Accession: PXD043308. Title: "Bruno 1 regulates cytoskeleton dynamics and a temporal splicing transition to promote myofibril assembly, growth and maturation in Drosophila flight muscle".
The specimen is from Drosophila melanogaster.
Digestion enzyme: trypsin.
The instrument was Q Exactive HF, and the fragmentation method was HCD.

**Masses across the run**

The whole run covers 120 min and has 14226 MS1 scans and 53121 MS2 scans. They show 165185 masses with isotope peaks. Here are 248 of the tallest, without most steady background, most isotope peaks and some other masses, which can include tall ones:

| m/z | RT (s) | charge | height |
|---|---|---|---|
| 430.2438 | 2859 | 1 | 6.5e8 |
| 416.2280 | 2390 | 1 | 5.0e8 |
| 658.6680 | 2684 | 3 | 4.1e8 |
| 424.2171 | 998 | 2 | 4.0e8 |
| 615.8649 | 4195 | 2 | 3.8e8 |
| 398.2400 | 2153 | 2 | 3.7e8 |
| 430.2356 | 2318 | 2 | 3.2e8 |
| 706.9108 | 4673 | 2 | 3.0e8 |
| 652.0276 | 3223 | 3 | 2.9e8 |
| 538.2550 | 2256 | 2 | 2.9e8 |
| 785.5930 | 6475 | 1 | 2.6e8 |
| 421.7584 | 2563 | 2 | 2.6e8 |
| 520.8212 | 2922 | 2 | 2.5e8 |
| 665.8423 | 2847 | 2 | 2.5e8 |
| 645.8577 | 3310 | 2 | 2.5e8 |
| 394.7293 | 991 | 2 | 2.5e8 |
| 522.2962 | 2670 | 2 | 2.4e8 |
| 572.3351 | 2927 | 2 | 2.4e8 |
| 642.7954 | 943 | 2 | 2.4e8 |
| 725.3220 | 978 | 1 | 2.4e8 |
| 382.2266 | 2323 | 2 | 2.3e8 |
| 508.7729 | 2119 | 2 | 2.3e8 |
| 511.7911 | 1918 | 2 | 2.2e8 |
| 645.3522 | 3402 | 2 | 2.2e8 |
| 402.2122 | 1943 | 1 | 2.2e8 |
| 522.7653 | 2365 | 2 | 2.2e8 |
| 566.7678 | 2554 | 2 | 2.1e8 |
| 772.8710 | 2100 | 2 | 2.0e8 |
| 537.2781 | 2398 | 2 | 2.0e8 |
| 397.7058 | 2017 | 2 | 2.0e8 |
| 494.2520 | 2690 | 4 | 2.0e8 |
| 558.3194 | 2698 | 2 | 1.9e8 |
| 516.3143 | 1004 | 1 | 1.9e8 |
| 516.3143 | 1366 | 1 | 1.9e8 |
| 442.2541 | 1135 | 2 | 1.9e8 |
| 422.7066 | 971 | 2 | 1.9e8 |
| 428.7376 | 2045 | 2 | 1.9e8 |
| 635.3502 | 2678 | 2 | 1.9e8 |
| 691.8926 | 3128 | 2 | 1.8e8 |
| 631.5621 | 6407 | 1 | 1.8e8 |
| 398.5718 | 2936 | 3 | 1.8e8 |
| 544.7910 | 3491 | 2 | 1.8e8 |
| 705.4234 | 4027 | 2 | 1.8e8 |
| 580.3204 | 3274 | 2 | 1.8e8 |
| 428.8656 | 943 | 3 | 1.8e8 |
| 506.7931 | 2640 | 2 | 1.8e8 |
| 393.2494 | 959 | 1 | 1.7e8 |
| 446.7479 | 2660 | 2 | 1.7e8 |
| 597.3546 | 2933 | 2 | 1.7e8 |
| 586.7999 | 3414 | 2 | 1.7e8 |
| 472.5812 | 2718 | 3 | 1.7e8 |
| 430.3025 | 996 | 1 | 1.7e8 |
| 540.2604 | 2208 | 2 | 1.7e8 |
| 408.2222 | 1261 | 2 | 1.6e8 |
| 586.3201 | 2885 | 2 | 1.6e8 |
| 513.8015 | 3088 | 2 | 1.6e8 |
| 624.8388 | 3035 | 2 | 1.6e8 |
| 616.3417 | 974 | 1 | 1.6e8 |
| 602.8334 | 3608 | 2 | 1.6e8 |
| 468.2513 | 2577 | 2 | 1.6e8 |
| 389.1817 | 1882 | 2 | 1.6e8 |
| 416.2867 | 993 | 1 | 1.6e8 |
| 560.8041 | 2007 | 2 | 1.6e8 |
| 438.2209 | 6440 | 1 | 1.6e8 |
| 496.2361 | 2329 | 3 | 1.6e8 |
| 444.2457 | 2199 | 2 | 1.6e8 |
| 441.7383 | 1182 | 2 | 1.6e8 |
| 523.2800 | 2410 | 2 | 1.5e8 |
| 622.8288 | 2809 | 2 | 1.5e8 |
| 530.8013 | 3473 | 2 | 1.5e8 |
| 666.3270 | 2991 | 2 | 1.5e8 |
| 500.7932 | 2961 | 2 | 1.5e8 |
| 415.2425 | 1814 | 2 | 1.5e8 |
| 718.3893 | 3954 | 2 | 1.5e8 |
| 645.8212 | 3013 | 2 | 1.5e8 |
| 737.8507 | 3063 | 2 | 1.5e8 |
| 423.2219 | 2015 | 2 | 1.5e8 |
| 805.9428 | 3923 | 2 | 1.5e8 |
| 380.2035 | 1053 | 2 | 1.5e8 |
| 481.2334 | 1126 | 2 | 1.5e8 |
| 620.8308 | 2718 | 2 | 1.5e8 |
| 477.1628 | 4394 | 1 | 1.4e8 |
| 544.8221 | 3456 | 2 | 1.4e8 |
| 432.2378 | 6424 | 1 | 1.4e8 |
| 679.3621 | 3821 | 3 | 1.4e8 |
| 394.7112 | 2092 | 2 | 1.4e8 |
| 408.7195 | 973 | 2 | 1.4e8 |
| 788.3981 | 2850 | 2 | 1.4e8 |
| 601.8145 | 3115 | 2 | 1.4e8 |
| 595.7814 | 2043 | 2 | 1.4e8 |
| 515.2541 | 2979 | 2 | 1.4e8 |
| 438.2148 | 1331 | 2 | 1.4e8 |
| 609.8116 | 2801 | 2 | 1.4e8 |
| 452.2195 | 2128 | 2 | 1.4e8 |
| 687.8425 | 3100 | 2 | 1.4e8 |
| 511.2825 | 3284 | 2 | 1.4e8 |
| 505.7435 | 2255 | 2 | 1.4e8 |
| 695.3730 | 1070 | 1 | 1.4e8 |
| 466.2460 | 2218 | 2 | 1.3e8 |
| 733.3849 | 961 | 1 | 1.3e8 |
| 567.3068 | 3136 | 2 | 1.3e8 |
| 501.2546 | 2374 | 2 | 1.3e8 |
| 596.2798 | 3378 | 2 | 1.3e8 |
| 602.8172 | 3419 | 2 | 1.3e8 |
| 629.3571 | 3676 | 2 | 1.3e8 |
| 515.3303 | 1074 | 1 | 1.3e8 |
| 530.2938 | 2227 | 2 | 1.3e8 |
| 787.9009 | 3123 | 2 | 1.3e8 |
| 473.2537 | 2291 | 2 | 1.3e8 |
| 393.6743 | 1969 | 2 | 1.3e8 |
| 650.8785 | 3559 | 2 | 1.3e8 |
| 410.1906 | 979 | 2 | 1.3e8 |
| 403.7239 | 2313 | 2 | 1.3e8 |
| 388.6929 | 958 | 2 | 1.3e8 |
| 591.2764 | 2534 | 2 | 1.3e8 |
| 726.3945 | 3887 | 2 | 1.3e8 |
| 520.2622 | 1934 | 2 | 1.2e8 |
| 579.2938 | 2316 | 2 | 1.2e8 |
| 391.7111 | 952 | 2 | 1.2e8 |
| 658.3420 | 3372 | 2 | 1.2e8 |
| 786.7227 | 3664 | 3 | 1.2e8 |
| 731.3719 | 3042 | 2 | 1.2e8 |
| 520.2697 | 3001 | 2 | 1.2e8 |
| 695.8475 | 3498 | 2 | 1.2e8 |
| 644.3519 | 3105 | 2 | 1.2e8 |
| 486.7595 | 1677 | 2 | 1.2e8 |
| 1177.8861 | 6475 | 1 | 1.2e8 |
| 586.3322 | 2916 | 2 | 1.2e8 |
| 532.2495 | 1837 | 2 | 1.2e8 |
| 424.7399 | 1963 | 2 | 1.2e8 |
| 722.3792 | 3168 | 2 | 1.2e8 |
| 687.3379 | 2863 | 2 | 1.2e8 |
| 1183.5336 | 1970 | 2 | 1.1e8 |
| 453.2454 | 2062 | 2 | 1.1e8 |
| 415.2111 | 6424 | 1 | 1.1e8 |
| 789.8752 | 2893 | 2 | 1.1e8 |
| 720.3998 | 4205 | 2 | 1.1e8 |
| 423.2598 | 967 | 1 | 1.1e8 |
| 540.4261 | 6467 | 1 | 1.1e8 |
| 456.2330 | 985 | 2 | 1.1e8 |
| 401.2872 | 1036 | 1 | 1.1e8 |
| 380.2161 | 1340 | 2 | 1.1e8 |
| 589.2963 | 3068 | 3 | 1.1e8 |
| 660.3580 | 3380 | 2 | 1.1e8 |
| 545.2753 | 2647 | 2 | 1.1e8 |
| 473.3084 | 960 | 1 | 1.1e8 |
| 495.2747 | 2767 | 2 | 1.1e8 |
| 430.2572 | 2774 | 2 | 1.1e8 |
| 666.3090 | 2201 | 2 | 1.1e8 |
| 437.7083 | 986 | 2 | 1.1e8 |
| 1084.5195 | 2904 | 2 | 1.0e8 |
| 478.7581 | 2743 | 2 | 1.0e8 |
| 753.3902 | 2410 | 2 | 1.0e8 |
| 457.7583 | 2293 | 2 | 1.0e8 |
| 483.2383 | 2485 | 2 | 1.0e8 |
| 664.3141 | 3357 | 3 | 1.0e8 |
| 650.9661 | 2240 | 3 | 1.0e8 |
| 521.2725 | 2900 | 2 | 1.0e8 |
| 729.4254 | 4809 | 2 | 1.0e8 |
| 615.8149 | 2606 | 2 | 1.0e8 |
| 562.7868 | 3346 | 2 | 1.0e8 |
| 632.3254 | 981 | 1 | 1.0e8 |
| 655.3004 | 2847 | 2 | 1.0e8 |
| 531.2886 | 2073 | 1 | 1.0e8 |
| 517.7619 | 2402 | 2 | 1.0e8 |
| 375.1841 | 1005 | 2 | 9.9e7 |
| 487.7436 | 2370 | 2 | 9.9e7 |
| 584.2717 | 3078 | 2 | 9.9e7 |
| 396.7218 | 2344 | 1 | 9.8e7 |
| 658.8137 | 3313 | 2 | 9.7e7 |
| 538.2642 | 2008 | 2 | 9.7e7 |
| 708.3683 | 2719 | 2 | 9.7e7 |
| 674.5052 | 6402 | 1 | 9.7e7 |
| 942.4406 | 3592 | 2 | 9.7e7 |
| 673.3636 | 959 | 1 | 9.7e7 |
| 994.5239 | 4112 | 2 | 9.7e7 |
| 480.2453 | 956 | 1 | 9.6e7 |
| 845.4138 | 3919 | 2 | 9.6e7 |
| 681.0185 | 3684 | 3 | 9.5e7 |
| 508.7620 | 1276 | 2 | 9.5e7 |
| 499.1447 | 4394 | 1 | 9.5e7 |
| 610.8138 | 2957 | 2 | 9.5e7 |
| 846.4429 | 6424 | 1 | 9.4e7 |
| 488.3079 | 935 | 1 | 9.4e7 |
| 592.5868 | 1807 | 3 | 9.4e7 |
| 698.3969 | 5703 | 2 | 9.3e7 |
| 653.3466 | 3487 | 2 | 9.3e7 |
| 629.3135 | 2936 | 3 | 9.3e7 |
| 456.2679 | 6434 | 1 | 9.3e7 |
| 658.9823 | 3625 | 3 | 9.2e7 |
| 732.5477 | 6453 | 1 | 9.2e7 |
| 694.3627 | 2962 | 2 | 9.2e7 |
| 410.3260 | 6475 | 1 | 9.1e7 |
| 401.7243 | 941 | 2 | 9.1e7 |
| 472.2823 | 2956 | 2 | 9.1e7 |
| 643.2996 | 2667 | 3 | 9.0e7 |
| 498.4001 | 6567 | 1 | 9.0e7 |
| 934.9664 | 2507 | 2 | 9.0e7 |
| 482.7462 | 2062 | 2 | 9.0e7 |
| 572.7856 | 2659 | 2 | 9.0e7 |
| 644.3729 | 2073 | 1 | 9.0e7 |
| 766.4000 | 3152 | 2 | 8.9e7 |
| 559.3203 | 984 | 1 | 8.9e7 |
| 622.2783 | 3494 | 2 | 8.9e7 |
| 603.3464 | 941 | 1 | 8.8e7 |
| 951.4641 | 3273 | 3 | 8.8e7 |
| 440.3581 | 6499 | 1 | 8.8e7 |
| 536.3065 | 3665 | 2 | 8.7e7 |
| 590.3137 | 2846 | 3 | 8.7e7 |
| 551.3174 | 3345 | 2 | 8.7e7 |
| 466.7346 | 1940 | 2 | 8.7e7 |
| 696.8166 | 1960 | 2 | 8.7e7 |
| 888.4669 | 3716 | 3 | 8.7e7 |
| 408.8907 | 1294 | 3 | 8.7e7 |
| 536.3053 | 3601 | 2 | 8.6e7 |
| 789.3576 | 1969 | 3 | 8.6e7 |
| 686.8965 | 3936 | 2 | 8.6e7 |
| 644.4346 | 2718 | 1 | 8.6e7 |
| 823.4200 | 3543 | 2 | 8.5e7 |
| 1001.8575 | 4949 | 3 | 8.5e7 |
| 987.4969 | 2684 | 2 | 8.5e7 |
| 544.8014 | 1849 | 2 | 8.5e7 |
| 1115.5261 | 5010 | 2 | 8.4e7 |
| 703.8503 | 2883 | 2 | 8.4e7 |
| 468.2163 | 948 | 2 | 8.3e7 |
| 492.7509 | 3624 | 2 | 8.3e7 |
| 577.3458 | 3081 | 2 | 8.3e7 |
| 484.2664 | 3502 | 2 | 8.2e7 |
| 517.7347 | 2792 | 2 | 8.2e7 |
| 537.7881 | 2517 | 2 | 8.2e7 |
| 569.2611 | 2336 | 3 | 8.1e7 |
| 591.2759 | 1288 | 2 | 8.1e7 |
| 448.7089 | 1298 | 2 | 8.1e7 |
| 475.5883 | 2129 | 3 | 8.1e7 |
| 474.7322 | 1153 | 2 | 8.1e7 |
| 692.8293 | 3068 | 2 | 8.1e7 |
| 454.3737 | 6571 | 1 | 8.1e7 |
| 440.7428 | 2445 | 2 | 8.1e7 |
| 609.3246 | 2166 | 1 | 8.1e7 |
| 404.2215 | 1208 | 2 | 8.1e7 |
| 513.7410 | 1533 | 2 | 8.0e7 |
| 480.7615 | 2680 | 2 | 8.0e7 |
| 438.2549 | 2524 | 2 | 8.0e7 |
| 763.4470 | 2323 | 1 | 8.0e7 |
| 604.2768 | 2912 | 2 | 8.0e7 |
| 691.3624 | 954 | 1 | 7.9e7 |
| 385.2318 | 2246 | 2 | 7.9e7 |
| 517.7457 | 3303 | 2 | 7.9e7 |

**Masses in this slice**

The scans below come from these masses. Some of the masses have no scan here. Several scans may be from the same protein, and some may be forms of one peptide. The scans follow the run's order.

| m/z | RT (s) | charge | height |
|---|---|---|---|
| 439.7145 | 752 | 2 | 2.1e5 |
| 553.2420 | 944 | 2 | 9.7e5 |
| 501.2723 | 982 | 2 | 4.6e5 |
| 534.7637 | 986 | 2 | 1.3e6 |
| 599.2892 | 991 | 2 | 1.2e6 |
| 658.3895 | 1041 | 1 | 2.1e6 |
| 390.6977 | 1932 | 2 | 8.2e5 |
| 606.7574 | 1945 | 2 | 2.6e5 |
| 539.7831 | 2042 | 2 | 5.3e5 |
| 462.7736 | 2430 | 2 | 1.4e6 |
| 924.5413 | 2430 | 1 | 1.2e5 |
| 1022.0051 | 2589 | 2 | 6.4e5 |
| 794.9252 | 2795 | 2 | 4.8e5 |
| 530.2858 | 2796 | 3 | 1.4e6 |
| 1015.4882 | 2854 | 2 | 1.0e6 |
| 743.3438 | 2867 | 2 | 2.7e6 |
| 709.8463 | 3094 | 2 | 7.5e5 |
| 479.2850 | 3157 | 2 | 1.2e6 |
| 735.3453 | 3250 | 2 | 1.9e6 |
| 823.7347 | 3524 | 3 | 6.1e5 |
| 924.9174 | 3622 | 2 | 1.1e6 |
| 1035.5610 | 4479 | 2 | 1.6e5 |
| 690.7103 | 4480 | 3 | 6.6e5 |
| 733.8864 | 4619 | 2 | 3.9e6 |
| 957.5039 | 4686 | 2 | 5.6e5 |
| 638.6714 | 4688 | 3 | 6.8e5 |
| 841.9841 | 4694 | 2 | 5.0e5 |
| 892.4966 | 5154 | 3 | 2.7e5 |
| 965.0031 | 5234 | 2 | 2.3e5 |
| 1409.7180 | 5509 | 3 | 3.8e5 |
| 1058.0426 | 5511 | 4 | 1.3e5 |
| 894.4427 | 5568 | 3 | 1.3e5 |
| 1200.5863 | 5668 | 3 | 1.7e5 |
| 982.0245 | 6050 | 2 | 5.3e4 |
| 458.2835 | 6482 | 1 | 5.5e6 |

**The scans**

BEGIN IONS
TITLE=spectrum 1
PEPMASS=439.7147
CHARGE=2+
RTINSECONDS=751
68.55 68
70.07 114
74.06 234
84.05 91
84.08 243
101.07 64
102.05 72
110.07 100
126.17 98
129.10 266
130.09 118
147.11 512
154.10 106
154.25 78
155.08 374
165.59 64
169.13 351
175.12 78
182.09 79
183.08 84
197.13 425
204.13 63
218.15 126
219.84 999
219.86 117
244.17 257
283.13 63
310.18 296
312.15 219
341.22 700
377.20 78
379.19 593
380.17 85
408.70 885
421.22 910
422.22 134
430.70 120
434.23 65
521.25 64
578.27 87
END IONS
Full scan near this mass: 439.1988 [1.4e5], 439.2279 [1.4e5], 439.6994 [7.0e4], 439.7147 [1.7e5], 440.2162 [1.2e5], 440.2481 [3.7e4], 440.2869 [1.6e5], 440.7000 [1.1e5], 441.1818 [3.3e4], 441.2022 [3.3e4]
Candidate: QATGSSEAK
Probability: 90%
Protein: Calcyclin-binding protein (Dmel\CG3226, Q9W3Y3)
Peak labels:
74.06: imm(T)
84.05: imm(E-H2O)
84.08: imm(K-NH3)
101.07: a1
102.05: imm(E)
129.10: y1-H2O
130.09: y1-NH3
147.11: y1
182.09: b2-H2O
183.08: b2-NH3
218.15: y2
430.70: prec-H2O++
434.23: y4
521.25: y5
578.27: y6

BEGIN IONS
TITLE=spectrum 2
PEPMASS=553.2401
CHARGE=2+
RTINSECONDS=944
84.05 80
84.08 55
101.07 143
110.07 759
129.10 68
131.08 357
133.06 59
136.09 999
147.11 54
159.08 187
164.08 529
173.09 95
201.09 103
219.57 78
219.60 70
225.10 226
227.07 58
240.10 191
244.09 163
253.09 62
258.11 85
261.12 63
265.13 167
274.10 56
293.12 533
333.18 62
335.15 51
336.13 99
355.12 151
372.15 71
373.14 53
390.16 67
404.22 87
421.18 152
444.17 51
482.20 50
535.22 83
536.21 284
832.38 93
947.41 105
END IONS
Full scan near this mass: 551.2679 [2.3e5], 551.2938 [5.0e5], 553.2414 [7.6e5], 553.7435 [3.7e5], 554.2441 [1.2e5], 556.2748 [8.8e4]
Candidate: SADGDQQAGEK
Probability: 90%
Protein: La-related protein 1 (larp, Q9VAW5)
Peak labels:
84.05: imm(E-H2O)
84.08: imm(K-NH3)
101.07: imm(Q)
129.10: y1-H2O
131.08: a2
147.11: y1
159.08: b2
274.10: b3
333.18: y3
404.22: y4
832.38: y8
947.41: y9

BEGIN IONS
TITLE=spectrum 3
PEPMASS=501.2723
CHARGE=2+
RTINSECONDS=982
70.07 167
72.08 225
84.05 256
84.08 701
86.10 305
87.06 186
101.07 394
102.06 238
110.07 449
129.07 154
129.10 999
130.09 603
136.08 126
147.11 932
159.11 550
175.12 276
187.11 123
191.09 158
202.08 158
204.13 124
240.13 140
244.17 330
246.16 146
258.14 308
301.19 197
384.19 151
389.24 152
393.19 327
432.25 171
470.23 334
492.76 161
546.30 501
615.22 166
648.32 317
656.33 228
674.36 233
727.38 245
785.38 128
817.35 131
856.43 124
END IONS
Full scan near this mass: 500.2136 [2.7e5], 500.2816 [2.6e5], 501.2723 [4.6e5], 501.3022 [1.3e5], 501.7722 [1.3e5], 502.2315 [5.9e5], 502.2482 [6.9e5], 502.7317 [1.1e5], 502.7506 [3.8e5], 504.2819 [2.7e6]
Candidate: RLEQEAQK
Probability: 90%
Protein: Big bang, isoform C (bbg, Q9VUE8)
Peak labels:
84.05: imm(E-H2O)
84.08: imm(K-NH3)
86.10: imm(L/I)
101.07: imm(Q)
102.06: imm(E)
129.10: y1-H2O
130.09: y1-NH3
147.11: y1
258.14: y2-NH3
492.76: prec-NH3++
656.33: b5
727.38: b6

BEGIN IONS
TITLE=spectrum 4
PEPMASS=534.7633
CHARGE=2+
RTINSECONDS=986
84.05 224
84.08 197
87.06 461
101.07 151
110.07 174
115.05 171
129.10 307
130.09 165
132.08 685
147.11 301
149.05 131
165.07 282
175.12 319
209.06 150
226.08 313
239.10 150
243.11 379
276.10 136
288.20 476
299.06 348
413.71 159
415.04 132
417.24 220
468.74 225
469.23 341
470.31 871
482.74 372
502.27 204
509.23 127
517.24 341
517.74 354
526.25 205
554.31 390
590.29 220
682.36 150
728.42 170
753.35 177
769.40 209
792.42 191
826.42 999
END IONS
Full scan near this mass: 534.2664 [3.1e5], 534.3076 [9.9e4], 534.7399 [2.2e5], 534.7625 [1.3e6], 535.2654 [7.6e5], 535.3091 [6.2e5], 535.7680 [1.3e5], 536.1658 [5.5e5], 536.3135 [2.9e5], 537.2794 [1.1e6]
Candidate: NQGSQHELR
Probability: 99%
Protein: La-related protein 1 (larp, Q9VAW5)
Peak labels:
84.05: imm(E-H2O)
87.06: a1
101.07: imm(Q)
110.07: imm(H)
175.12: y1
226.08: b2-NH3
243.11: b2
288.20: y2
413.71: y7++
417.24: y3
468.74: y8-H2O++
469.23: y8-NH3++
526.25: prec-NH3++
554.31: y4
682.36: y5
769.40: y6
826.42: y7

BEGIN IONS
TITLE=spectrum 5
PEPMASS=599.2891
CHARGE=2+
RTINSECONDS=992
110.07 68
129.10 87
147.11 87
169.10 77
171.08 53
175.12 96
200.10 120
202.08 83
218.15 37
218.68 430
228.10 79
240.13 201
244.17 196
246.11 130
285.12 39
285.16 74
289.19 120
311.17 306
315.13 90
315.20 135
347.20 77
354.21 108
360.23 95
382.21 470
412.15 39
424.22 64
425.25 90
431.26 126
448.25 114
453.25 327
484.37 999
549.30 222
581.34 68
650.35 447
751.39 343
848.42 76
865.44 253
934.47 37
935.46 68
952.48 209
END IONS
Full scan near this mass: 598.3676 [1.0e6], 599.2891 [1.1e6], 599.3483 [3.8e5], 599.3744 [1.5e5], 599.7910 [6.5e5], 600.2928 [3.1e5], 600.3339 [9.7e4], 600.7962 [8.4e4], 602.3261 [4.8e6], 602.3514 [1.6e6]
Candidate: SGTSNTTTTTAR
Probability: 99%
Protein: La-related protein 1 (larp, Q9VAW5)
Peak labels:
175.12: y1
228.10: b3-H2O
246.11: b3
315.13: b4-H2O
347.20: y3
424.22: y8-H2O++
448.25: y4
549.30: y5
650.35: y6
751.39: y7
848.42: y8-NH3
865.44: y8
934.47: y9-H2O
952.48: y9

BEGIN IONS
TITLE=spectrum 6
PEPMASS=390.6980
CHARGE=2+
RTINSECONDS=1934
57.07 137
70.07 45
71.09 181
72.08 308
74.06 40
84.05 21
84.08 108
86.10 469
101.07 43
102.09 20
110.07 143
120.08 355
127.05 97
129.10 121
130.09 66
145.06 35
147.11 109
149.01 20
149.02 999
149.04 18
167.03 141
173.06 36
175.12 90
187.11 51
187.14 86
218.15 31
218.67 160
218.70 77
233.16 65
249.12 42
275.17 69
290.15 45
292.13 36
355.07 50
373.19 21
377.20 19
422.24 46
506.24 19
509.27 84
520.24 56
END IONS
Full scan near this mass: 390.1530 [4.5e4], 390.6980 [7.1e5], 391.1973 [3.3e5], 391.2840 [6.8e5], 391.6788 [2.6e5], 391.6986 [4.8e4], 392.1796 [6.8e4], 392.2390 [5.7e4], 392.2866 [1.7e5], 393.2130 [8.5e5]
Candidate: GDVSFGAK
Probability: 99%
Protein: MIP05539p (Dmel\CG31195, Q8IN49)
Peak labels:
72.08: imm(V)
84.08: imm(K-NH3)
120.08: imm(F)
129.10: y1-H2O
130.09: y1-NH3
145.06: a2
147.11: y1
173.06: b2
218.15: y2
275.17: y3
292.13: SFG internal
422.24: y4
509.27: y5

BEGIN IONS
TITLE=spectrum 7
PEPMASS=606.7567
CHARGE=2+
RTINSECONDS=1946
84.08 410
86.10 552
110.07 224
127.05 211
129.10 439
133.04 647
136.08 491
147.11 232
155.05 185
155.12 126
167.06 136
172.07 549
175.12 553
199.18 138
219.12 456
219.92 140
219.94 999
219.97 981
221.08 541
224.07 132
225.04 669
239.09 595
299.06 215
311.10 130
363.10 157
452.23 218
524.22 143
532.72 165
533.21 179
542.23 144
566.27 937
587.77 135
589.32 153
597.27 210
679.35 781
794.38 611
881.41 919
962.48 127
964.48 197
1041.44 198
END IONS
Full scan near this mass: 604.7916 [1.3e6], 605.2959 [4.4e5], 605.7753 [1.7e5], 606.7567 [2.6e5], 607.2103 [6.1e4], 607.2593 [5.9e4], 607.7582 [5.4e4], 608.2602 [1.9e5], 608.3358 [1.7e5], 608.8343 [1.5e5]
Candidate: GNC(cam)SDINYNR
Probability: 99%
Protein: Endoribonuclease Dcr-2 (Dcr-2, A1ZAW0)
Peak labels:
86.10: imm(L/I)
133.04: imm(C(cam))
136.08: imm(Y)
155.05: b2-NH3
172.07: b2
175.12: y1
363.10: C(cam)SD internal
452.23: y3
566.27: y4
679.35: y5
794.38: y6
881.41: y7
1041.44: y8

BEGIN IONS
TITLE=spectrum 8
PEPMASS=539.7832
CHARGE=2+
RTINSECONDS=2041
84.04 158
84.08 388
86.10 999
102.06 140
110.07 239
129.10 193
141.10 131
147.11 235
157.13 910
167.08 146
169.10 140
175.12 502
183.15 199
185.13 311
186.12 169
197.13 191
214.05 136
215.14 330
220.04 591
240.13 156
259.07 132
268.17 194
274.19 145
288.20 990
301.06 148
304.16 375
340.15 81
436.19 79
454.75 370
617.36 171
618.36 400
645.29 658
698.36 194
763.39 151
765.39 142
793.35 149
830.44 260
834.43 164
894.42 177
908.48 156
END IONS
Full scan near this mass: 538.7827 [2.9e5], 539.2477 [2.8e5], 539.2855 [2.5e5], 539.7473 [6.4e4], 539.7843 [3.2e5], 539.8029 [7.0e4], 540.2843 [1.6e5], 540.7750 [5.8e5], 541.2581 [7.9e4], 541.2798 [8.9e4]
Candidate: AIEM(ox)GSTVVR
Probability: 85%
Protein: Pyridoxal phosphate homeostasis protein (Dmel\CG1983, Q9VA97)
Peak labels:
84.04: imm(E-H2O)
86.10: imm(L/I)
102.06: imm(E)
157.13: a2
175.12: y1
185.13: b2
274.19: y2
618.36: y6
765.39: y7
830.44: y8-CH4SO

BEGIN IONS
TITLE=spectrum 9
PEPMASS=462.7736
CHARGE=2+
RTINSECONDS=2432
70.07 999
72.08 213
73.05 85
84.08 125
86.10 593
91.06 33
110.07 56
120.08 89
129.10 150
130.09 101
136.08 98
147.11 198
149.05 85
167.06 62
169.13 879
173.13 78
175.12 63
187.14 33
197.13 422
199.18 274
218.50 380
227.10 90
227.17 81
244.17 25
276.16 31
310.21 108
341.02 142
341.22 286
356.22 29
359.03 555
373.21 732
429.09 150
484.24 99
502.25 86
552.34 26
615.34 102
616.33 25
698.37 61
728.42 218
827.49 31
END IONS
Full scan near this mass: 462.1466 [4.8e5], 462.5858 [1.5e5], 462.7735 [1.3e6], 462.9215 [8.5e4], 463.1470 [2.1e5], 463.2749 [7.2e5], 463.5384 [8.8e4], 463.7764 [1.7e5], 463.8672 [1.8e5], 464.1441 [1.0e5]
Candidate: PVIIEPEK
Probability: 90%
Peak labels:
70.07: imm(P)
72.08: imm(V)
84.08: imm(K-NH3)
86.10: imm(L/I)
129.10: y1-H2O
130.09: y1-NH3
147.11: y1
169.13: a2
197.13: b2
199.18: II-CO internal
227.10: EP internal
227.17: II internal
276.16: y2
310.21: b3
356.22: IIE internal
373.21: y3
484.24: y4-H2O
502.25: y4
552.34: b5
615.34: y5
728.42: y6
827.49: y7

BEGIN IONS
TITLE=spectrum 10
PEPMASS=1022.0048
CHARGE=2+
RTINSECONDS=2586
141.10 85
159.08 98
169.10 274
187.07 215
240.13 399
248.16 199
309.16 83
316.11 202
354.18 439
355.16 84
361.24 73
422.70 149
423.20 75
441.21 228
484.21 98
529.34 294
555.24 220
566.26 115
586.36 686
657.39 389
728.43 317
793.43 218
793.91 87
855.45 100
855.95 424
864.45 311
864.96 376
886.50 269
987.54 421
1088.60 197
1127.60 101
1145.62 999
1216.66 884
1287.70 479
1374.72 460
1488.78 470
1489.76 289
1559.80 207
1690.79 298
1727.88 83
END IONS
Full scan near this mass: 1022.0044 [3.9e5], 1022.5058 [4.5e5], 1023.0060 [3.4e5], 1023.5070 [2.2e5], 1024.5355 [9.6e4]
Candidate: DAEPAANSAAGTTGTAAGPALTK
Probability: 99%
Protein: La-related protein 1 (larp, Q9VAW5)
Peak labels:
141.10: PA-CO internal
159.08: a2
169.10: PA internal
187.07: b2
240.13: PAA internal
248.16: y2
316.11: b3
354.18: PAAN internal
361.24: y3
441.21: PAANS internal
484.21: b5
529.34: y5
555.24: b6
586.36: y6
657.39: y7
728.43: y8
855.45: y20-H2O++
855.95: y20-NH3++
864.45: y20++
886.50: y10
987.54: y11
1088.60: y12
1127.60: y13-H2O
1145.62: y13
1216.66: y14
1287.70: y15
1374.72: y16
1488.78: y17
1559.80: y18
1727.88: y20

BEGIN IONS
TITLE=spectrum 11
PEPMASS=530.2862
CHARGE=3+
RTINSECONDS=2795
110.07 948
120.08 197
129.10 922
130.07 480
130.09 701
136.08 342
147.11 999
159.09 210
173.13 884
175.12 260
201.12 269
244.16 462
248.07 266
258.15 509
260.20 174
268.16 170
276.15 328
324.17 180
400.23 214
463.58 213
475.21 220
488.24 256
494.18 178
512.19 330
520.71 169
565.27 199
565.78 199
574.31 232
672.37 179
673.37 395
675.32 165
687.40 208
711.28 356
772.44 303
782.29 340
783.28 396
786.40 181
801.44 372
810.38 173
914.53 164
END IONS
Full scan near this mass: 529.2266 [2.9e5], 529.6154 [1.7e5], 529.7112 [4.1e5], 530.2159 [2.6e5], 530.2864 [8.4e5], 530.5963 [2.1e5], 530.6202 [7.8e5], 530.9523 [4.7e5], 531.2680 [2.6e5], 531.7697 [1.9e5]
Candidate: SLHAEHLNIDQALK
Probability: 99%
Protein: MIP05539p (Dmel\CG31195, Q8IN49)
Peak labels:
110.07: imm(H)
129.10: y1-H2O
130.09: y1-NH3
147.11: y1
173.13: a2
201.12: b2
260.20: y2
463.58: y12+++
475.21: HAEH internal
565.78: b10++
574.31: y5
675.32: b6
687.40: y6
801.44: y7
914.53: y8

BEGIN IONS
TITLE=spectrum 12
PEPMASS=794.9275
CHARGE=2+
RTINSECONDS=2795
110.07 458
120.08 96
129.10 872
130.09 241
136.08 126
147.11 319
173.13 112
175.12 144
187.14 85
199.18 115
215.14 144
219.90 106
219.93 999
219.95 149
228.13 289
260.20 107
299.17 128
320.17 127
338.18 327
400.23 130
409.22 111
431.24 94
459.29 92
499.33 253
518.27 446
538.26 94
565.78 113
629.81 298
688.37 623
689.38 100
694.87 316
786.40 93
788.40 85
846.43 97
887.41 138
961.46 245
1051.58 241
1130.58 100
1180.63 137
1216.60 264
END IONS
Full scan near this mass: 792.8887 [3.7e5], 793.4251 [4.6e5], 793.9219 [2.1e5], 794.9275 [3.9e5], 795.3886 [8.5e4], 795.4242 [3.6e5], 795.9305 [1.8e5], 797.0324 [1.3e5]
The same neutral mass as scan 11, at another charge and at about the same time. Recurring here: scan 11's b10++, y1 and y2.
Candidate: SLHAEHLNIDQALK
Probability: 99%
Protein: MIP05539p (Dmel\CG31195, Q8IN49)
Peak labels:
110.07: imm(H)
129.10: y1-H2O
130.09: y1-NH3
147.11: y1
173.13: a2
260.20: y2
320.17: b3-H2O
338.18: b3
409.22: b4
459.29: y4
538.26: b5
565.78: b10++
629.81: b11++
694.87: y12++
786.40: prec-NH3++
788.40: b7
1051.58: y9
1180.63: y10

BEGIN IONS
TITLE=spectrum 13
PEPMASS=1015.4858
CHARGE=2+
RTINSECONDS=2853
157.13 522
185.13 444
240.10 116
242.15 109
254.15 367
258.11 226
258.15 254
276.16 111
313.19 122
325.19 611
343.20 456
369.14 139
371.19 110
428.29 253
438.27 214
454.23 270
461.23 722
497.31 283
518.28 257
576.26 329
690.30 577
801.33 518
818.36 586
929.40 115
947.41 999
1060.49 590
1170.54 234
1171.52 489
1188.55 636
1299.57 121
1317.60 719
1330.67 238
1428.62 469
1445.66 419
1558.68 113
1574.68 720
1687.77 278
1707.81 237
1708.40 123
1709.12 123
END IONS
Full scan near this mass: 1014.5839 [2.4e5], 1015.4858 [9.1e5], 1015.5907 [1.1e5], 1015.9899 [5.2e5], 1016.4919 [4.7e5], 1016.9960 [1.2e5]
Candidate: AIGTLEQEQLEQNDGQEK
Probability: 99%
Protein: La-related protein 1 (larp, Q9VAW5)
Peak labels:
157.13: a2
185.13: b2
240.10: EQ-H2O internal
242.15: b3
258.11: EQ internal
258.15: y2-H2O
276.16: y2
325.19: b4-H2O
343.20: b4
371.19: LEQ internal
438.27: b5-H2O
461.23: y4
576.26: y5
690.30: y6
801.33: y7-NH3
818.36: y7
929.40: y8-H2O
947.41: y8
1060.49: y9
1170.54: y10-H2O
1171.52: y10-NH3
1188.55: y10
1299.57: y11-H2O
1317.60: y11
1428.62: y12-NH3
1445.66: y12
1574.68: y13
1687.77: y14

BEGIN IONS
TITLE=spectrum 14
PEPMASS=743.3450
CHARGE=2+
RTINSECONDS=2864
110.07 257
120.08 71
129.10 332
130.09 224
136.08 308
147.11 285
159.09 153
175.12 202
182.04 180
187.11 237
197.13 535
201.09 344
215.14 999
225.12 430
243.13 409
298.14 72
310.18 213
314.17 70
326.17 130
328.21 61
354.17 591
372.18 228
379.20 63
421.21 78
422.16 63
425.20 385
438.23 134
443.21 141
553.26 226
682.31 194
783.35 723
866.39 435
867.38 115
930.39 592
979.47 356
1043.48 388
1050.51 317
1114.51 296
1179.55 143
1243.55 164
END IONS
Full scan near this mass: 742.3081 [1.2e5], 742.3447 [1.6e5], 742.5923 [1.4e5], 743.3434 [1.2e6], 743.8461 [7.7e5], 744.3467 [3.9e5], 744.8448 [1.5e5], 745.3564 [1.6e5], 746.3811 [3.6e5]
Candidate: ELEALM(ox)TEDQYK
Probability: 99%
Protein: Glycine cleavage system H protein, mitochondrial (ppl, Q9U616)
Peak labels:
129.10: y1-H2O
130.09: y1-NH3
136.08: imm(Y)
147.11: y1
201.09: EA internal
215.14: a2
225.12: b2-H2O
243.13: b2
310.18: y2
314.17: LEA internal
354.17: b3-H2O
372.18: b3
421.21: y3-NH3
425.20: b4-H2O
438.23: y3
443.21: b4
553.26: y4
682.31: y5
783.35: y6
866.39: y7-CH4SO
930.39: y7
979.47: y8-CH4SO
1043.48: y8
1050.51: y9-CH4SO
1114.51: y9
1179.55: y10-CH4SO
1243.55: y10

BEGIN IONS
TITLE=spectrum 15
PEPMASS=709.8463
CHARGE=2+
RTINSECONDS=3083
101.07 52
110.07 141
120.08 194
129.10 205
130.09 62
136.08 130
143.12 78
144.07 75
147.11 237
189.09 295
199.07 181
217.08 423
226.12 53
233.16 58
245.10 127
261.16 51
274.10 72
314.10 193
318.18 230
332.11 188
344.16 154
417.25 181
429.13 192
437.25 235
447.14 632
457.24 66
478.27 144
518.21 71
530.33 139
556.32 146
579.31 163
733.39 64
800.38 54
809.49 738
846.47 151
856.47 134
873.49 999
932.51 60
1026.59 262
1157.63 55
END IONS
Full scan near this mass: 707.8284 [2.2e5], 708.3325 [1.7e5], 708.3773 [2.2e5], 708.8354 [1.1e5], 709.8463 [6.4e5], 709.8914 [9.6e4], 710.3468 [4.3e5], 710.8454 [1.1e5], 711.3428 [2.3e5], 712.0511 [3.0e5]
Candidate: DTDDVPM(ox)VLVGNK
Probability: 99%
Protein: Ras-related protein Rap1 (Rap1, P08645)
Peak labels:
129.10: y1-H2O
130.09: y1-NH3
147.11: y1
189.09: a2
199.07: b2-H2O
217.08: b2
245.10: PM(ox) internal
261.16: y2
314.10: b3-H2O
318.18: y3
332.11: b3
344.16: VPM(ox) internal
417.25: y4
429.13: b4-H2O
437.25: y8++
447.14: b4
457.24: PM(ox)VL internal
530.33: y5
556.32: PM(ox)VLV internal
809.49: y8-CH4SO
856.47: y8-NH3
873.49: y8

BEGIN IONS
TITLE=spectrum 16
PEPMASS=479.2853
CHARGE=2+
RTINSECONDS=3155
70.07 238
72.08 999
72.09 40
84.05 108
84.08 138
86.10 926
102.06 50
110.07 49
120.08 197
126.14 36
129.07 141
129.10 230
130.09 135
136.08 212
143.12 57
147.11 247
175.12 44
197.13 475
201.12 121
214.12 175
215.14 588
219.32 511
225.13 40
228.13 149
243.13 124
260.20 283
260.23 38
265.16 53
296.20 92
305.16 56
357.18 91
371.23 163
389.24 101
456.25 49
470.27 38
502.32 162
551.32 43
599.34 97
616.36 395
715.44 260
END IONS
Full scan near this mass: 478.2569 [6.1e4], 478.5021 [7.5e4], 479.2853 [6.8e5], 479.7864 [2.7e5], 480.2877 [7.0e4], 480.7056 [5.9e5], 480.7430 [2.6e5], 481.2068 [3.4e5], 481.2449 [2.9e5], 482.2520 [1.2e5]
Candidate: EIVNLELK
Probability: 99%
Protein: Calcyclin-binding protein (Dmel\CG3226, Q9W3Y3)
Peak labels:
72.08: imm(V)
84.05: imm(E-H2O)
84.08: imm(K-NH3)
86.10: imm(L/I)
102.06: a1
129.10: y1-H2O
130.09: y1-NH3
147.11: y1
214.12: VN internal
215.14: a2
225.13: b2-H2O
228.13: NL internal
243.13: b2
260.20: y2
357.18: NLE internal
371.23: y3-H2O
389.24: y3
456.25: b4
502.32: y4
551.32: b5-H2O
599.34: y5-NH3
616.36: y5
715.44: y6

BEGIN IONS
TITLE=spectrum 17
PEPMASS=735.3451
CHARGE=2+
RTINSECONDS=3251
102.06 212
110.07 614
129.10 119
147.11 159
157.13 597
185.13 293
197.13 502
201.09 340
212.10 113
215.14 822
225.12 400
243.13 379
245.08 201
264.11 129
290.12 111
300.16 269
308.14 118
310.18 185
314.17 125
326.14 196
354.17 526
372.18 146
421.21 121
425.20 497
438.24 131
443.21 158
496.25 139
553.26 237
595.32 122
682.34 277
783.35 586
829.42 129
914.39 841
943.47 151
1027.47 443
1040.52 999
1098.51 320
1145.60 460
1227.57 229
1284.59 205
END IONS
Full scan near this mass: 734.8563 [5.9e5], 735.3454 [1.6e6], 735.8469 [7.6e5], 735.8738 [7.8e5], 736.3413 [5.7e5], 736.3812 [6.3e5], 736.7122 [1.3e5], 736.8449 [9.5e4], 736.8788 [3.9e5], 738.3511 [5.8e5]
Compared with scan 14, the neutral mass is about 16.00 Da lighter. Shared peaks include scan 14's b2, b3, b4, y1, y2, y3, y4 and y6. Moved by the same mass: scan 14's y7 to 914.39, y8 to 1027.47, y9 to 1098.51, y10 to 1227.57.
Candidate: ELEALMTEDQYK
Probability: 99%
Protein: Glycine cleavage system H protein, mitochondrial (ppl, Q9U616)
Peak labels:
102.06: a1
129.10: y1-H2O
147.11: y1
157.13: AL-CO internal
185.13: AL internal
201.09: EA internal
215.14: a2
225.12: b2-H2O
243.13: b2
245.08: ED internal
310.18: y2
314.17: LEA internal
354.17: b3-H2O
372.18: b3
421.21: y3-NH3
425.20: b4-H2O
438.24: y3
443.21: b4
553.26: y4
783.35: y6
914.39: y7
1027.47: y8
1098.51: y9
1227.57: y10

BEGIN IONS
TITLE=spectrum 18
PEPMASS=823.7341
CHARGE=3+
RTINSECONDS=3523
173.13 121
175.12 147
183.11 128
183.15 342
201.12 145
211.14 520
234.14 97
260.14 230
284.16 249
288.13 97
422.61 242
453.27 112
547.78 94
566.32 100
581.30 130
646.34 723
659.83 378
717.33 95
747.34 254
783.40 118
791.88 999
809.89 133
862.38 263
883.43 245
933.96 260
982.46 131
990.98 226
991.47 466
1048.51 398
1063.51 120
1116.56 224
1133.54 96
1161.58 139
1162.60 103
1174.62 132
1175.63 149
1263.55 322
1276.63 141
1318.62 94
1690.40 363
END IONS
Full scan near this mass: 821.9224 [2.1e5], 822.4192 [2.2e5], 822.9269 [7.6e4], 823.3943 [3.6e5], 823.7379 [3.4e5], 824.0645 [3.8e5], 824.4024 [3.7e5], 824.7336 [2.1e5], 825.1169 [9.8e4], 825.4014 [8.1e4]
Candidate: ISTWNTFDVQDLGAHHPDSISK as its M+1 isotope
Probability: 98%
Protein: MIP05539p (Dmel\CG31195, Q8IN49)
Peak labels:
173.13: a2
183.11: b2-H2O
201.12: b2
234.14: y2
284.16: b3-H2O
581.30: y11++
646.34: y6
783.40: y7
809.89: y15++
883.43: y16++
933.96: y17++
982.46: y18-NH3++
990.98: y18++
991.47: y18++ 13C
1048.51: y10
1276.63: y12

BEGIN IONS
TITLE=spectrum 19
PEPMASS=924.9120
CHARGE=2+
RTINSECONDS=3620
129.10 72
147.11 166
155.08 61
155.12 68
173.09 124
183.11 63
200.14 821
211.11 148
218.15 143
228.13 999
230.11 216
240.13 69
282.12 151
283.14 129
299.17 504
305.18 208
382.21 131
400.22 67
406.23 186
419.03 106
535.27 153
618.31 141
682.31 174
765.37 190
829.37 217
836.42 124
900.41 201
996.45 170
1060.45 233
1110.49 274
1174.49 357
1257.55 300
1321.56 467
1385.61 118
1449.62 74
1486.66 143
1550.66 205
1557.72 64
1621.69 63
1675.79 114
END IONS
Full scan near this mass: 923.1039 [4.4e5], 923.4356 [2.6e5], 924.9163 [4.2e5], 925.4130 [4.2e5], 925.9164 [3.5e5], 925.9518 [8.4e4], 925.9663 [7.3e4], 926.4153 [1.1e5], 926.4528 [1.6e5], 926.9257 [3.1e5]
Candidate: NLATQFNC(cam)AFM(ox)ETSAK
Probability: 90%
Protein: Ras-related protein Rap1 (Rap1, P08645)
Peak labels:
129.10: y1-H2O
147.11: y1
155.08: AT-H2O internal
173.09: AT internal
200.14: a2
211.11: b2-NH3
218.15: y2
228.13: b2
230.11: TQ internal
299.17: b3
305.18: y3
382.21: b4-H2O
400.22: b4
406.23: y4
535.27: y5
618.31: y6-CH4SO
682.31: y6
829.37: y7
836.42: y8-CH4SO
900.41: y8
996.45: y9-CH4SO
1060.45: y9
1110.49: y10-CH4SO
1174.49: y10
1257.55: y11-CH4SO
1321.56: y11
1385.61: y12-CH4SO
1449.62: y12
1486.66: y13-CH4SO
1550.66: y13
1621.69: y14

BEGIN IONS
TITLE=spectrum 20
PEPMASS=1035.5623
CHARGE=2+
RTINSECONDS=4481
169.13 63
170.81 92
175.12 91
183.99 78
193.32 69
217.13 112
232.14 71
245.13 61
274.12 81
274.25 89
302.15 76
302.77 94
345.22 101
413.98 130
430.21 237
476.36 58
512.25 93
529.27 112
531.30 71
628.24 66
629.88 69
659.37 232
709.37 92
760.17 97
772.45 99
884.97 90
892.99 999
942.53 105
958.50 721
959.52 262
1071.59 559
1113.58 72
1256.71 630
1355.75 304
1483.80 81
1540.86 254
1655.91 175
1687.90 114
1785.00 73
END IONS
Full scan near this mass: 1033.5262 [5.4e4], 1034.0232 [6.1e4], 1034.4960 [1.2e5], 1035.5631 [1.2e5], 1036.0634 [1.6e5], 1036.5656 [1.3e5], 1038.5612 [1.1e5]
Candidate: ADVPFGQVK(cam)LGEIGAWLGR
Probability: 90%
Protein: Putative ATP synthase subunit f, mitochondrial (ATPsynF, Q9W141)
Peak labels:
175.12: y1
217.13: PF-CO internal
232.14: y2
245.13: PF internal
345.22: y3
430.21: PFGQ internal
512.25: b5-H2O
529.27: PFGQV internal
531.30: y4
659.37: y6
772.45: y7
892.99: y16++
942.53: y17++
958.50: y9
1071.59: y10
1256.71: y11
1355.75: y12
1540.86: y14
1687.90: y15
1785.00: y16

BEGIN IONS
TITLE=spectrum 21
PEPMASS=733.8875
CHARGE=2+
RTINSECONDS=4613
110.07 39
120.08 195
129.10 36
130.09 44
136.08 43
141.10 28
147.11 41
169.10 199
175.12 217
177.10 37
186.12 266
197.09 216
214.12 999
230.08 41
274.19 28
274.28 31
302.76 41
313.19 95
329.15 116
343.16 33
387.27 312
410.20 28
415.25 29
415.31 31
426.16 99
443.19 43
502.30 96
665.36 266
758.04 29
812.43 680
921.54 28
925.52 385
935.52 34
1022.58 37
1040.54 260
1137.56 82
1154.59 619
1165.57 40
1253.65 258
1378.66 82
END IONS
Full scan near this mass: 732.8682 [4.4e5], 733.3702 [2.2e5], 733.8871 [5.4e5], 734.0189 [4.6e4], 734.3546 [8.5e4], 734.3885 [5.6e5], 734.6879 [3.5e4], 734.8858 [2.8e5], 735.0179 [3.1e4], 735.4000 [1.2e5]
Candidate: VNVNDIFYDLVR
Probability: 99%
Protein: Ras-related protein Rap1 (Rap1, P08645)
Peak labels:
120.08: imm(F)
136.08: imm(Y)
175.12: y1
186.12: a2
197.09: b2-NH3
214.12: b2
230.08: ND internal
274.19: y2
313.19: b3
329.15: VND internal
343.16: NDI internal
387.27: y3
410.20: b4-NH3
443.19: NVND internal
502.30: y4
665.36: y5
812.43: y6
925.52: y7
1040.54: y8
1137.56: y9-NH3
1154.59: y9
1253.65: y10

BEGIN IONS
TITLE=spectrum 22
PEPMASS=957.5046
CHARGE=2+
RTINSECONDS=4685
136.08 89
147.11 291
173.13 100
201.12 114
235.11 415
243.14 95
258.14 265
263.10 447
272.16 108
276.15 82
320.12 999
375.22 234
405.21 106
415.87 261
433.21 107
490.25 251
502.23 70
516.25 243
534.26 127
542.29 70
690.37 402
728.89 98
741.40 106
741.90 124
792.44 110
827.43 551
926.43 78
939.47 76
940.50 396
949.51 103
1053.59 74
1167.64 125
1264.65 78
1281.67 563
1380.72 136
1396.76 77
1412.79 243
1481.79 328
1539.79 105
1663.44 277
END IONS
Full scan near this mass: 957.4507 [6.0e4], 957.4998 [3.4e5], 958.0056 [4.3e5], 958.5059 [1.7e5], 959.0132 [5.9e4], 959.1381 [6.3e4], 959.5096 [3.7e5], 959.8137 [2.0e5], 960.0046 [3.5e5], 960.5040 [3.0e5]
Candidate: DFGLTVNNLLHSIDVEK
Probability: 99%
Protein: Calcyclin-binding protein (Dmel\CG3226, Q9W3Y3)
Peak labels:
147.11: y1
173.13: TV-CO internal
201.12: TV internal
235.11: a2
258.14: y2-H2O
263.10: b2
272.16: GLT internal
276.15: y2
320.12: b3
375.22: y3
405.21: a4
433.21: b4
490.25: y4
516.25: b5-H2O
534.26: b5
690.37: y6
741.40: y13++
741.90: y13++ 13C
827.43: y7
940.50: y8
1053.59: y9
1167.64: y10
1264.65: y11-NH3
1281.67: y11
1481.79: y13
1539.79: b14

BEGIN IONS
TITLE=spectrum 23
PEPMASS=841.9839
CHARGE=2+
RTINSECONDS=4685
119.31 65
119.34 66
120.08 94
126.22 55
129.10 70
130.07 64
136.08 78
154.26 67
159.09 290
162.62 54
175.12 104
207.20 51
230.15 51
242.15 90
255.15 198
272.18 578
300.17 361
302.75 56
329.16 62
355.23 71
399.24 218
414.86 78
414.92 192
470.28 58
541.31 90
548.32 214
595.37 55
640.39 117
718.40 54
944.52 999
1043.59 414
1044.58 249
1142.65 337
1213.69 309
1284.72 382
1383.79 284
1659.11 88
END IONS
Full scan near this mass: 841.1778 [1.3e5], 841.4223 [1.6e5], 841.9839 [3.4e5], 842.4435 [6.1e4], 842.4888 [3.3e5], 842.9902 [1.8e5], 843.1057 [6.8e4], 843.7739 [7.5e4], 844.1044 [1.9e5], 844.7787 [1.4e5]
Candidate: WLVAAVVPIADIYPR
Probability: 99%
Protein: MIP05539p (Dmel\CG31195, Q8IN49)
Peak labels:
136.08: imm(Y)
159.09: imm(W)
175.12: y1
242.15: VAA internal
255.15: y2-NH3
272.18: y2
300.17: b2
399.24: b3
470.28: b4
541.31: b5
548.32: y4
640.39: b6
944.52: y8
1043.59: y9
1142.65: y10
1213.69: y11
1284.72: y12
1383.79: y13

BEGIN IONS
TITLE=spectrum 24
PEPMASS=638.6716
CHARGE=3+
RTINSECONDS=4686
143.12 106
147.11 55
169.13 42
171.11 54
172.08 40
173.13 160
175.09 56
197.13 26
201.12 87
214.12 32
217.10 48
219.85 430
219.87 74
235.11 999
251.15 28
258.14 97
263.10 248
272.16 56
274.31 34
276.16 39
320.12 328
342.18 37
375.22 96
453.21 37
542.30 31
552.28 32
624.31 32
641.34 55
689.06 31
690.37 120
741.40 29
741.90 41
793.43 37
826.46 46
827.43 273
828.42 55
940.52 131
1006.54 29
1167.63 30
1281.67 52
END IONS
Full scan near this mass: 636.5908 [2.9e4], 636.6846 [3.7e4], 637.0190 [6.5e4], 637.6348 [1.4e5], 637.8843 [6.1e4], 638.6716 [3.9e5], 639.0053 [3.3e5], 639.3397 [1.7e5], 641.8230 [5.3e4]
Same neutral mass as scan 22, at another charge and at about the same time. Shared peaks include scan 22's y2, y3, y6, y7, y8, y10, y11 and y13++.
Candidate: DFGLTVNNLLHSIDVEK
Probability: 99%
Protein: Calcyclin-binding protein (Dmel\CG3226, Q9W3Y3)
Peak labels:
143.12: GL-CO internal
147.11: y1
171.11: GL internal
173.13: TV-CO internal
201.12: TV internal
214.12: VN internal
235.11: a2
251.15: LH internal
258.14: y2-H2O
263.10: b2
272.16: GLT internal
276.16: y2
320.12: b3
342.18: NNL internal
375.22: y3
453.21: HSID internal
641.34: y11++
690.37: y6
741.40: y13++
741.90: y13++ 13C
826.46: y15++
827.43: y7
940.52: y8
1167.63: y10
1281.67: y11

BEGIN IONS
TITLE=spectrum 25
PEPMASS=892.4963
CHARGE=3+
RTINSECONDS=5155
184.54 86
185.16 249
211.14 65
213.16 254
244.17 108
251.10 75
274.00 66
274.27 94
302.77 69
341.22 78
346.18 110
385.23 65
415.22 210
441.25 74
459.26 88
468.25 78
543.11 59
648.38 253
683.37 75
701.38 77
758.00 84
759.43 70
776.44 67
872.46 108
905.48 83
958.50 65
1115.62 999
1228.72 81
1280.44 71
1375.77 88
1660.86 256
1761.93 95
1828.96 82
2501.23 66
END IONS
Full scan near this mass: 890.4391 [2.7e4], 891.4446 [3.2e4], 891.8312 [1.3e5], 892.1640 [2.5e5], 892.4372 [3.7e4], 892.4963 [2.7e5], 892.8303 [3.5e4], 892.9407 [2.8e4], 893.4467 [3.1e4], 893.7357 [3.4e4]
Candidate: VLQPFTLLEQEFLPLEQPLGHPK as its M+2 isotope
Probability: 90%
Protein: Big bang, isoform C (bbg, Q9VUE8)
Peak labels:
185.16: a2
211.14: LP internal
213.16: b2
244.17: y2
341.22: b3
346.18: PFT internal
468.25: PLEQ internal
648.38: y6
701.38: PFTLLE internal
776.44: y7
872.46: y15-H2O++
905.48: y8
1115.62: y10
1228.72: y11
1375.77: y12
1761.93: y15

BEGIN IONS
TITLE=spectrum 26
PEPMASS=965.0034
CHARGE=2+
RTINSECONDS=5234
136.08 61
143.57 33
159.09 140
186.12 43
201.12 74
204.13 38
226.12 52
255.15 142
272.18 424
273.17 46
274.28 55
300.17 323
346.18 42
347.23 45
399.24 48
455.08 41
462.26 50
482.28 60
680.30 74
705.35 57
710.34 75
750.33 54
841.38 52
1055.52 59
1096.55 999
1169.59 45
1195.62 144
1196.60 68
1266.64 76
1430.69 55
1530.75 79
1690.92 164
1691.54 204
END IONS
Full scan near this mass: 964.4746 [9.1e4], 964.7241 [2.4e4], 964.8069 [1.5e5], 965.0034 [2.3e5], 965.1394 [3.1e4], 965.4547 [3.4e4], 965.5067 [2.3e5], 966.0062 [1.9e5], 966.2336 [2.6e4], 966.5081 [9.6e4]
Candidate: WLVTYAVPFFGWDSLK
Probability: 99%
Protein: MIP05539p (Dmel\CG31195, Q8IN49)
Peak labels:
136.08: imm(Y)
159.09: imm(W)
201.12: VT internal
272.18: a2
300.17: b2
347.23: y3
399.24: b3
462.26: y4
482.28: b4-H2O
705.35: y6
750.33: PFFGWD internal
1096.55: y9
1195.62: y10
1266.64: y11
1530.75: y13

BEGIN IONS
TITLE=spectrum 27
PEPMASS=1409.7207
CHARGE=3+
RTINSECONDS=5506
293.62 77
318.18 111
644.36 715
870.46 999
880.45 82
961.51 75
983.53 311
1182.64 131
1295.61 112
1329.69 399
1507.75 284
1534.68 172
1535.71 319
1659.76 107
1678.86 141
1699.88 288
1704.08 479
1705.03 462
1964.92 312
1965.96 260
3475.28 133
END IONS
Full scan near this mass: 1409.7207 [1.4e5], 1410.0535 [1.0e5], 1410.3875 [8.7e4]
Candidate: HEWVEVVSGSNAIVGISSYAQEALGDVVFAQLPEPGTELK as its M+1 isotope
Probability: 60%
Protein: Glycine cleavage system H protein, mitochondrial (ppl, Q9U616), if the peptide is right
Peak labels:
318.18: VFA internal
644.36: y6
870.46: y8
983.53: y9
1182.64: y11
1295.61: b12
1329.69: y12
1507.75: b14
1678.86: b32++
1699.88: y16

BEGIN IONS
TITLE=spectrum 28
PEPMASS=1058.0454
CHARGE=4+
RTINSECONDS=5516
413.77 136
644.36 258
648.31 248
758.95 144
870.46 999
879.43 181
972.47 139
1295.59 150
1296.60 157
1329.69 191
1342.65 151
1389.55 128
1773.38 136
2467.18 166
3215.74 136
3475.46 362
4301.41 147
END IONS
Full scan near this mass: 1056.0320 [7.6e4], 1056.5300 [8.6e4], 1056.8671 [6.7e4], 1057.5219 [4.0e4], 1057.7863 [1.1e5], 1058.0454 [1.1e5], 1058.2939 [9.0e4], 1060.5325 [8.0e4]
Candidate: HEWVEVVSGSNAIVGISSYAQEALGDVVFAQLPEPGTELK as its M+3 isotope
Probability: 60%
Protein: Glycine cleavage system H protein, mitochondrial (ppl, Q9U616), if the peptide is right
Peak labels:
644.36: y6
648.31: b12++
870.46: y8
879.43: b7
1295.59: b12
1296.60: b12 13C
1329.69: y12

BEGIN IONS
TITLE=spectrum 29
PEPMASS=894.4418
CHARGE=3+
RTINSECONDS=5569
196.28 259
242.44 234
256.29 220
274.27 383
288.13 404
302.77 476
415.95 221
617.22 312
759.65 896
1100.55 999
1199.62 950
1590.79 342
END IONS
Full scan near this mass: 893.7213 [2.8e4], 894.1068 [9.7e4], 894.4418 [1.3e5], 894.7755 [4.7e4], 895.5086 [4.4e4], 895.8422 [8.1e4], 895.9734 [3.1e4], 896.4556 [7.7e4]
Candidate: LSSDSVC(cam)DLIYEVVTGSTEHLLDK as its M+1 isotope
Probability: 60%
Protein: Dual E2 ubiquitin-conjugating enzyme/E3 ubiquitin-protein ligase BIRC6 (Bruce, A0A0B4KG50), if the peptide is right
Peak labels:
1100.55: y10
1199.62: y11
1590.79: y14

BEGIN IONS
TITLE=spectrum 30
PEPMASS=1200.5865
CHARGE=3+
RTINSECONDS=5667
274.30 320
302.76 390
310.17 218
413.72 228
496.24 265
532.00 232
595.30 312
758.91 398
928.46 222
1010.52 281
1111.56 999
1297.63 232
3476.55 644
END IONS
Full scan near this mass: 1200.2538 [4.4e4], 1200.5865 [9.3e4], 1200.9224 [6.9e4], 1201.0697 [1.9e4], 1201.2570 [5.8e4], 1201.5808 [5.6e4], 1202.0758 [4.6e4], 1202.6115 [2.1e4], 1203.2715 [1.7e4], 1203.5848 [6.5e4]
Candidate: ITQDLEN(deam)IINDGLVNYEEDLWTTTNVVADYK
Probability: 35%
Next best: ITQ(deam)DLENIINDGLVNYEEDLWTTTNVVADYK - 10%; ITQDLENIINDGLVNYEEDLWTTTNVVADYK as its M+1 isotope - 10%
Protein: La-related protein 1 (larp, Q9VAW5), if the peptide is right
Peak labels (first sequence):
310.17: y2
595.30: y5
928.46: b8
1010.52: y9
1111.56: y10
1297.63: y11

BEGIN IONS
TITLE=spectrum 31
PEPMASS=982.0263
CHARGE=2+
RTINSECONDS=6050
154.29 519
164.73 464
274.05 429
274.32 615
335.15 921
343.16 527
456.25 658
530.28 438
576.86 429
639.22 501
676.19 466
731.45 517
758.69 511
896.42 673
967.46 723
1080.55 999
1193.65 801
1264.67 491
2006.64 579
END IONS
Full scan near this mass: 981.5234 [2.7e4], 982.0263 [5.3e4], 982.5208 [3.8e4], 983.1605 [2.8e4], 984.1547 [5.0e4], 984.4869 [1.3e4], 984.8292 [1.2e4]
Candidate: ALGDVLEALIAAVYLDC(cam)R as its M+1 isotope
Probability: 90%
Protein: Endoribonuclease Dcr-2 (Dcr-2, A1ZAW0)
Peak labels:
335.15: y2
456.25: b5
896.42: y7
967.46: y8
1080.55: y9
1193.65: y10
1264.67: y11

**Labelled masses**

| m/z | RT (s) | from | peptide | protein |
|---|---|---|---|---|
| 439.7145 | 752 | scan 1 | QATGSSEAK | Calcyclin-binding protein (Q9W3Y3) |
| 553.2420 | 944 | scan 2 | SADGDQQAGEK | larp |
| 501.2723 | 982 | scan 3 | RLEQEAQK | bbg |
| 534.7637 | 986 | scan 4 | NQGSQHELR | larp |
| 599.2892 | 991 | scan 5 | SGTSNTTTTTAR | larp |
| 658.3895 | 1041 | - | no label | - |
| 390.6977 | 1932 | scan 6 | GDVSFGAK | MIP05539p (Q8IN49) |
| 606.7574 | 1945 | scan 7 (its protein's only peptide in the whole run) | GNC(cam)SDINYNR | Dcr-2 (rests on one peptide) |
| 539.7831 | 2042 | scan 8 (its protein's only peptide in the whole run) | AIEM(ox)GSTVVR | Pyridoxal phosphate homeostasis protein (Q9VA97) (rests on one peptide) |
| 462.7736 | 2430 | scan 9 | PVIIEPEK | - |
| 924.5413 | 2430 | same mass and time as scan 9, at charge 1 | PVIIEPEK | - |
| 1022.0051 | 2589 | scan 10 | DAEPAANSAAGTTGTAAGPALTK | larp |
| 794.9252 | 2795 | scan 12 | SLHAEHLNIDQALK | MIP05539p (Q8IN49) |
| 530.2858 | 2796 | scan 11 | SLHAEHLNIDQALK | MIP05539p (Q8IN49) |
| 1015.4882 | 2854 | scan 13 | AIGTLEQEQLEQNDGQEK | larp |
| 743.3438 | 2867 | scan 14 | ELEALM(ox)TEDQYK | ppl |
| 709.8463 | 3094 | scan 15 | DTDDVPM(ox)VLVGNK | Rap1 |
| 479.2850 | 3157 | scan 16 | EIVNLELK | Calcyclin-binding protein (Q9W3Y3) |
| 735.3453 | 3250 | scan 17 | ELEALMTEDQYK | ppl |
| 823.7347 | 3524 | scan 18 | ISTWNTFDVQDLGAHHPDSISK as its M+1 isotope | MIP05539p (Q8IN49) |
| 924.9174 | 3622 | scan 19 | NLATQFNC(cam)AFM(ox)ETSAK | Rap1 |
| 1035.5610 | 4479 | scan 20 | ADVPFGQVK(cam)LGEIGAWLGR | ATPsynF |
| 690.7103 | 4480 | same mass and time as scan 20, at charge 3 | ADVPFGQVK(cam)LGEIGAWLGR | ATPsynF |
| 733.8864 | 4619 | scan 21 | VNVNDIFYDLVR | Rap1 |
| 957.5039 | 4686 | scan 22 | DFGLTVNNLLHSIDVEK | Calcyclin-binding protein (Q9W3Y3) |
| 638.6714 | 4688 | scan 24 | DFGLTVNNLLHSIDVEK | Calcyclin-binding protein (Q9W3Y3) |
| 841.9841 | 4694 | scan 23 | WLVAAVVPIADIYPR | MIP05539p (Q8IN49) |
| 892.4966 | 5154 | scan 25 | VLQPFTLLEQEFLPLEQPLGHPK as its M+2 isotope | bbg |
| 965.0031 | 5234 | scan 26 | WLVTYAVPFFGWDSLK | MIP05539p (Q8IN49) |
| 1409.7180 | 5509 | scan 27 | HEWVEVVSGSNAIVGISSYAQEALGDVVFAQLPEPGTELK as its M+1 isotope (uncertain) | ppl, if the peptide is right |
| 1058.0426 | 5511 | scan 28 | HEWVEVVSGSNAIVGISSYAQEALGDVVFAQLPEPGTELK as its M+3 isotope (uncertain) | ppl, if the peptide is right |
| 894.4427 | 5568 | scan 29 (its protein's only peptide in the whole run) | LSSDSVC(cam)DLIYEVVTGSTEHLLDK as its M+1 isotope (uncertain) | Bruce, if the peptide is right (rests on one peptide) |
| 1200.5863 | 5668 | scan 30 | ITQDLEN(deam)IINDGLVNYEEDLWTTTNVVADYK (only a guess) | larp, if the peptide is right |
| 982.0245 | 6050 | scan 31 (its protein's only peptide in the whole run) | ALGDVLEALIAAVYLDC(cam)R as its M+1 isotope | Dcr-2 (rests on one peptide) |
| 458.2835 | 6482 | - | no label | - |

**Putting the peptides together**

- Scans 1, 16, 22 and 24: 3 peptides of Calcyclin-binding protein (Dmel\CG3226, Q9W3Y3). These scans cover residues 39-46, 54-62 and 117-133 of its 230 residues.
- Scans 2, 4, 5, 10 and 13: 5 peptides of La-related protein 1 (larp, Q9VAW5). These scans cover residues 41-52, 236-246, 508-530, 825-842 and 1598-1606 of its 1673 residues. Scan 30 may belong here too.
- Scans 3 and 25: 2 peptides of Big bang, isoform C (bbg, Q9VUE8). These scans cover residues 291-313 and 1088-1095 of its 2637 residues.
- Scans 6, 11, 12, 18, 23 and 26: 5 peptides of MIP05539p (Dmel\CG31195, Q8IN49). These scans cover residues 184-205, 280-294, 439-452, 474-481 and 659-674 of its 807 residues.
- Scans 7 and 31: 2 peptides of Endoribonuclease Dcr-2 (Dcr-2, A1ZAW0). These scans cover residues 1321-1330 and 1611-1628 of its 1722 residues.
- Scans 15, 19 and 21: 3 peptides of Ras-related protein Rap1 (Rap1, P08645). These scans cover residues 105-117, 133-148 and 151-162 of its 184 residues.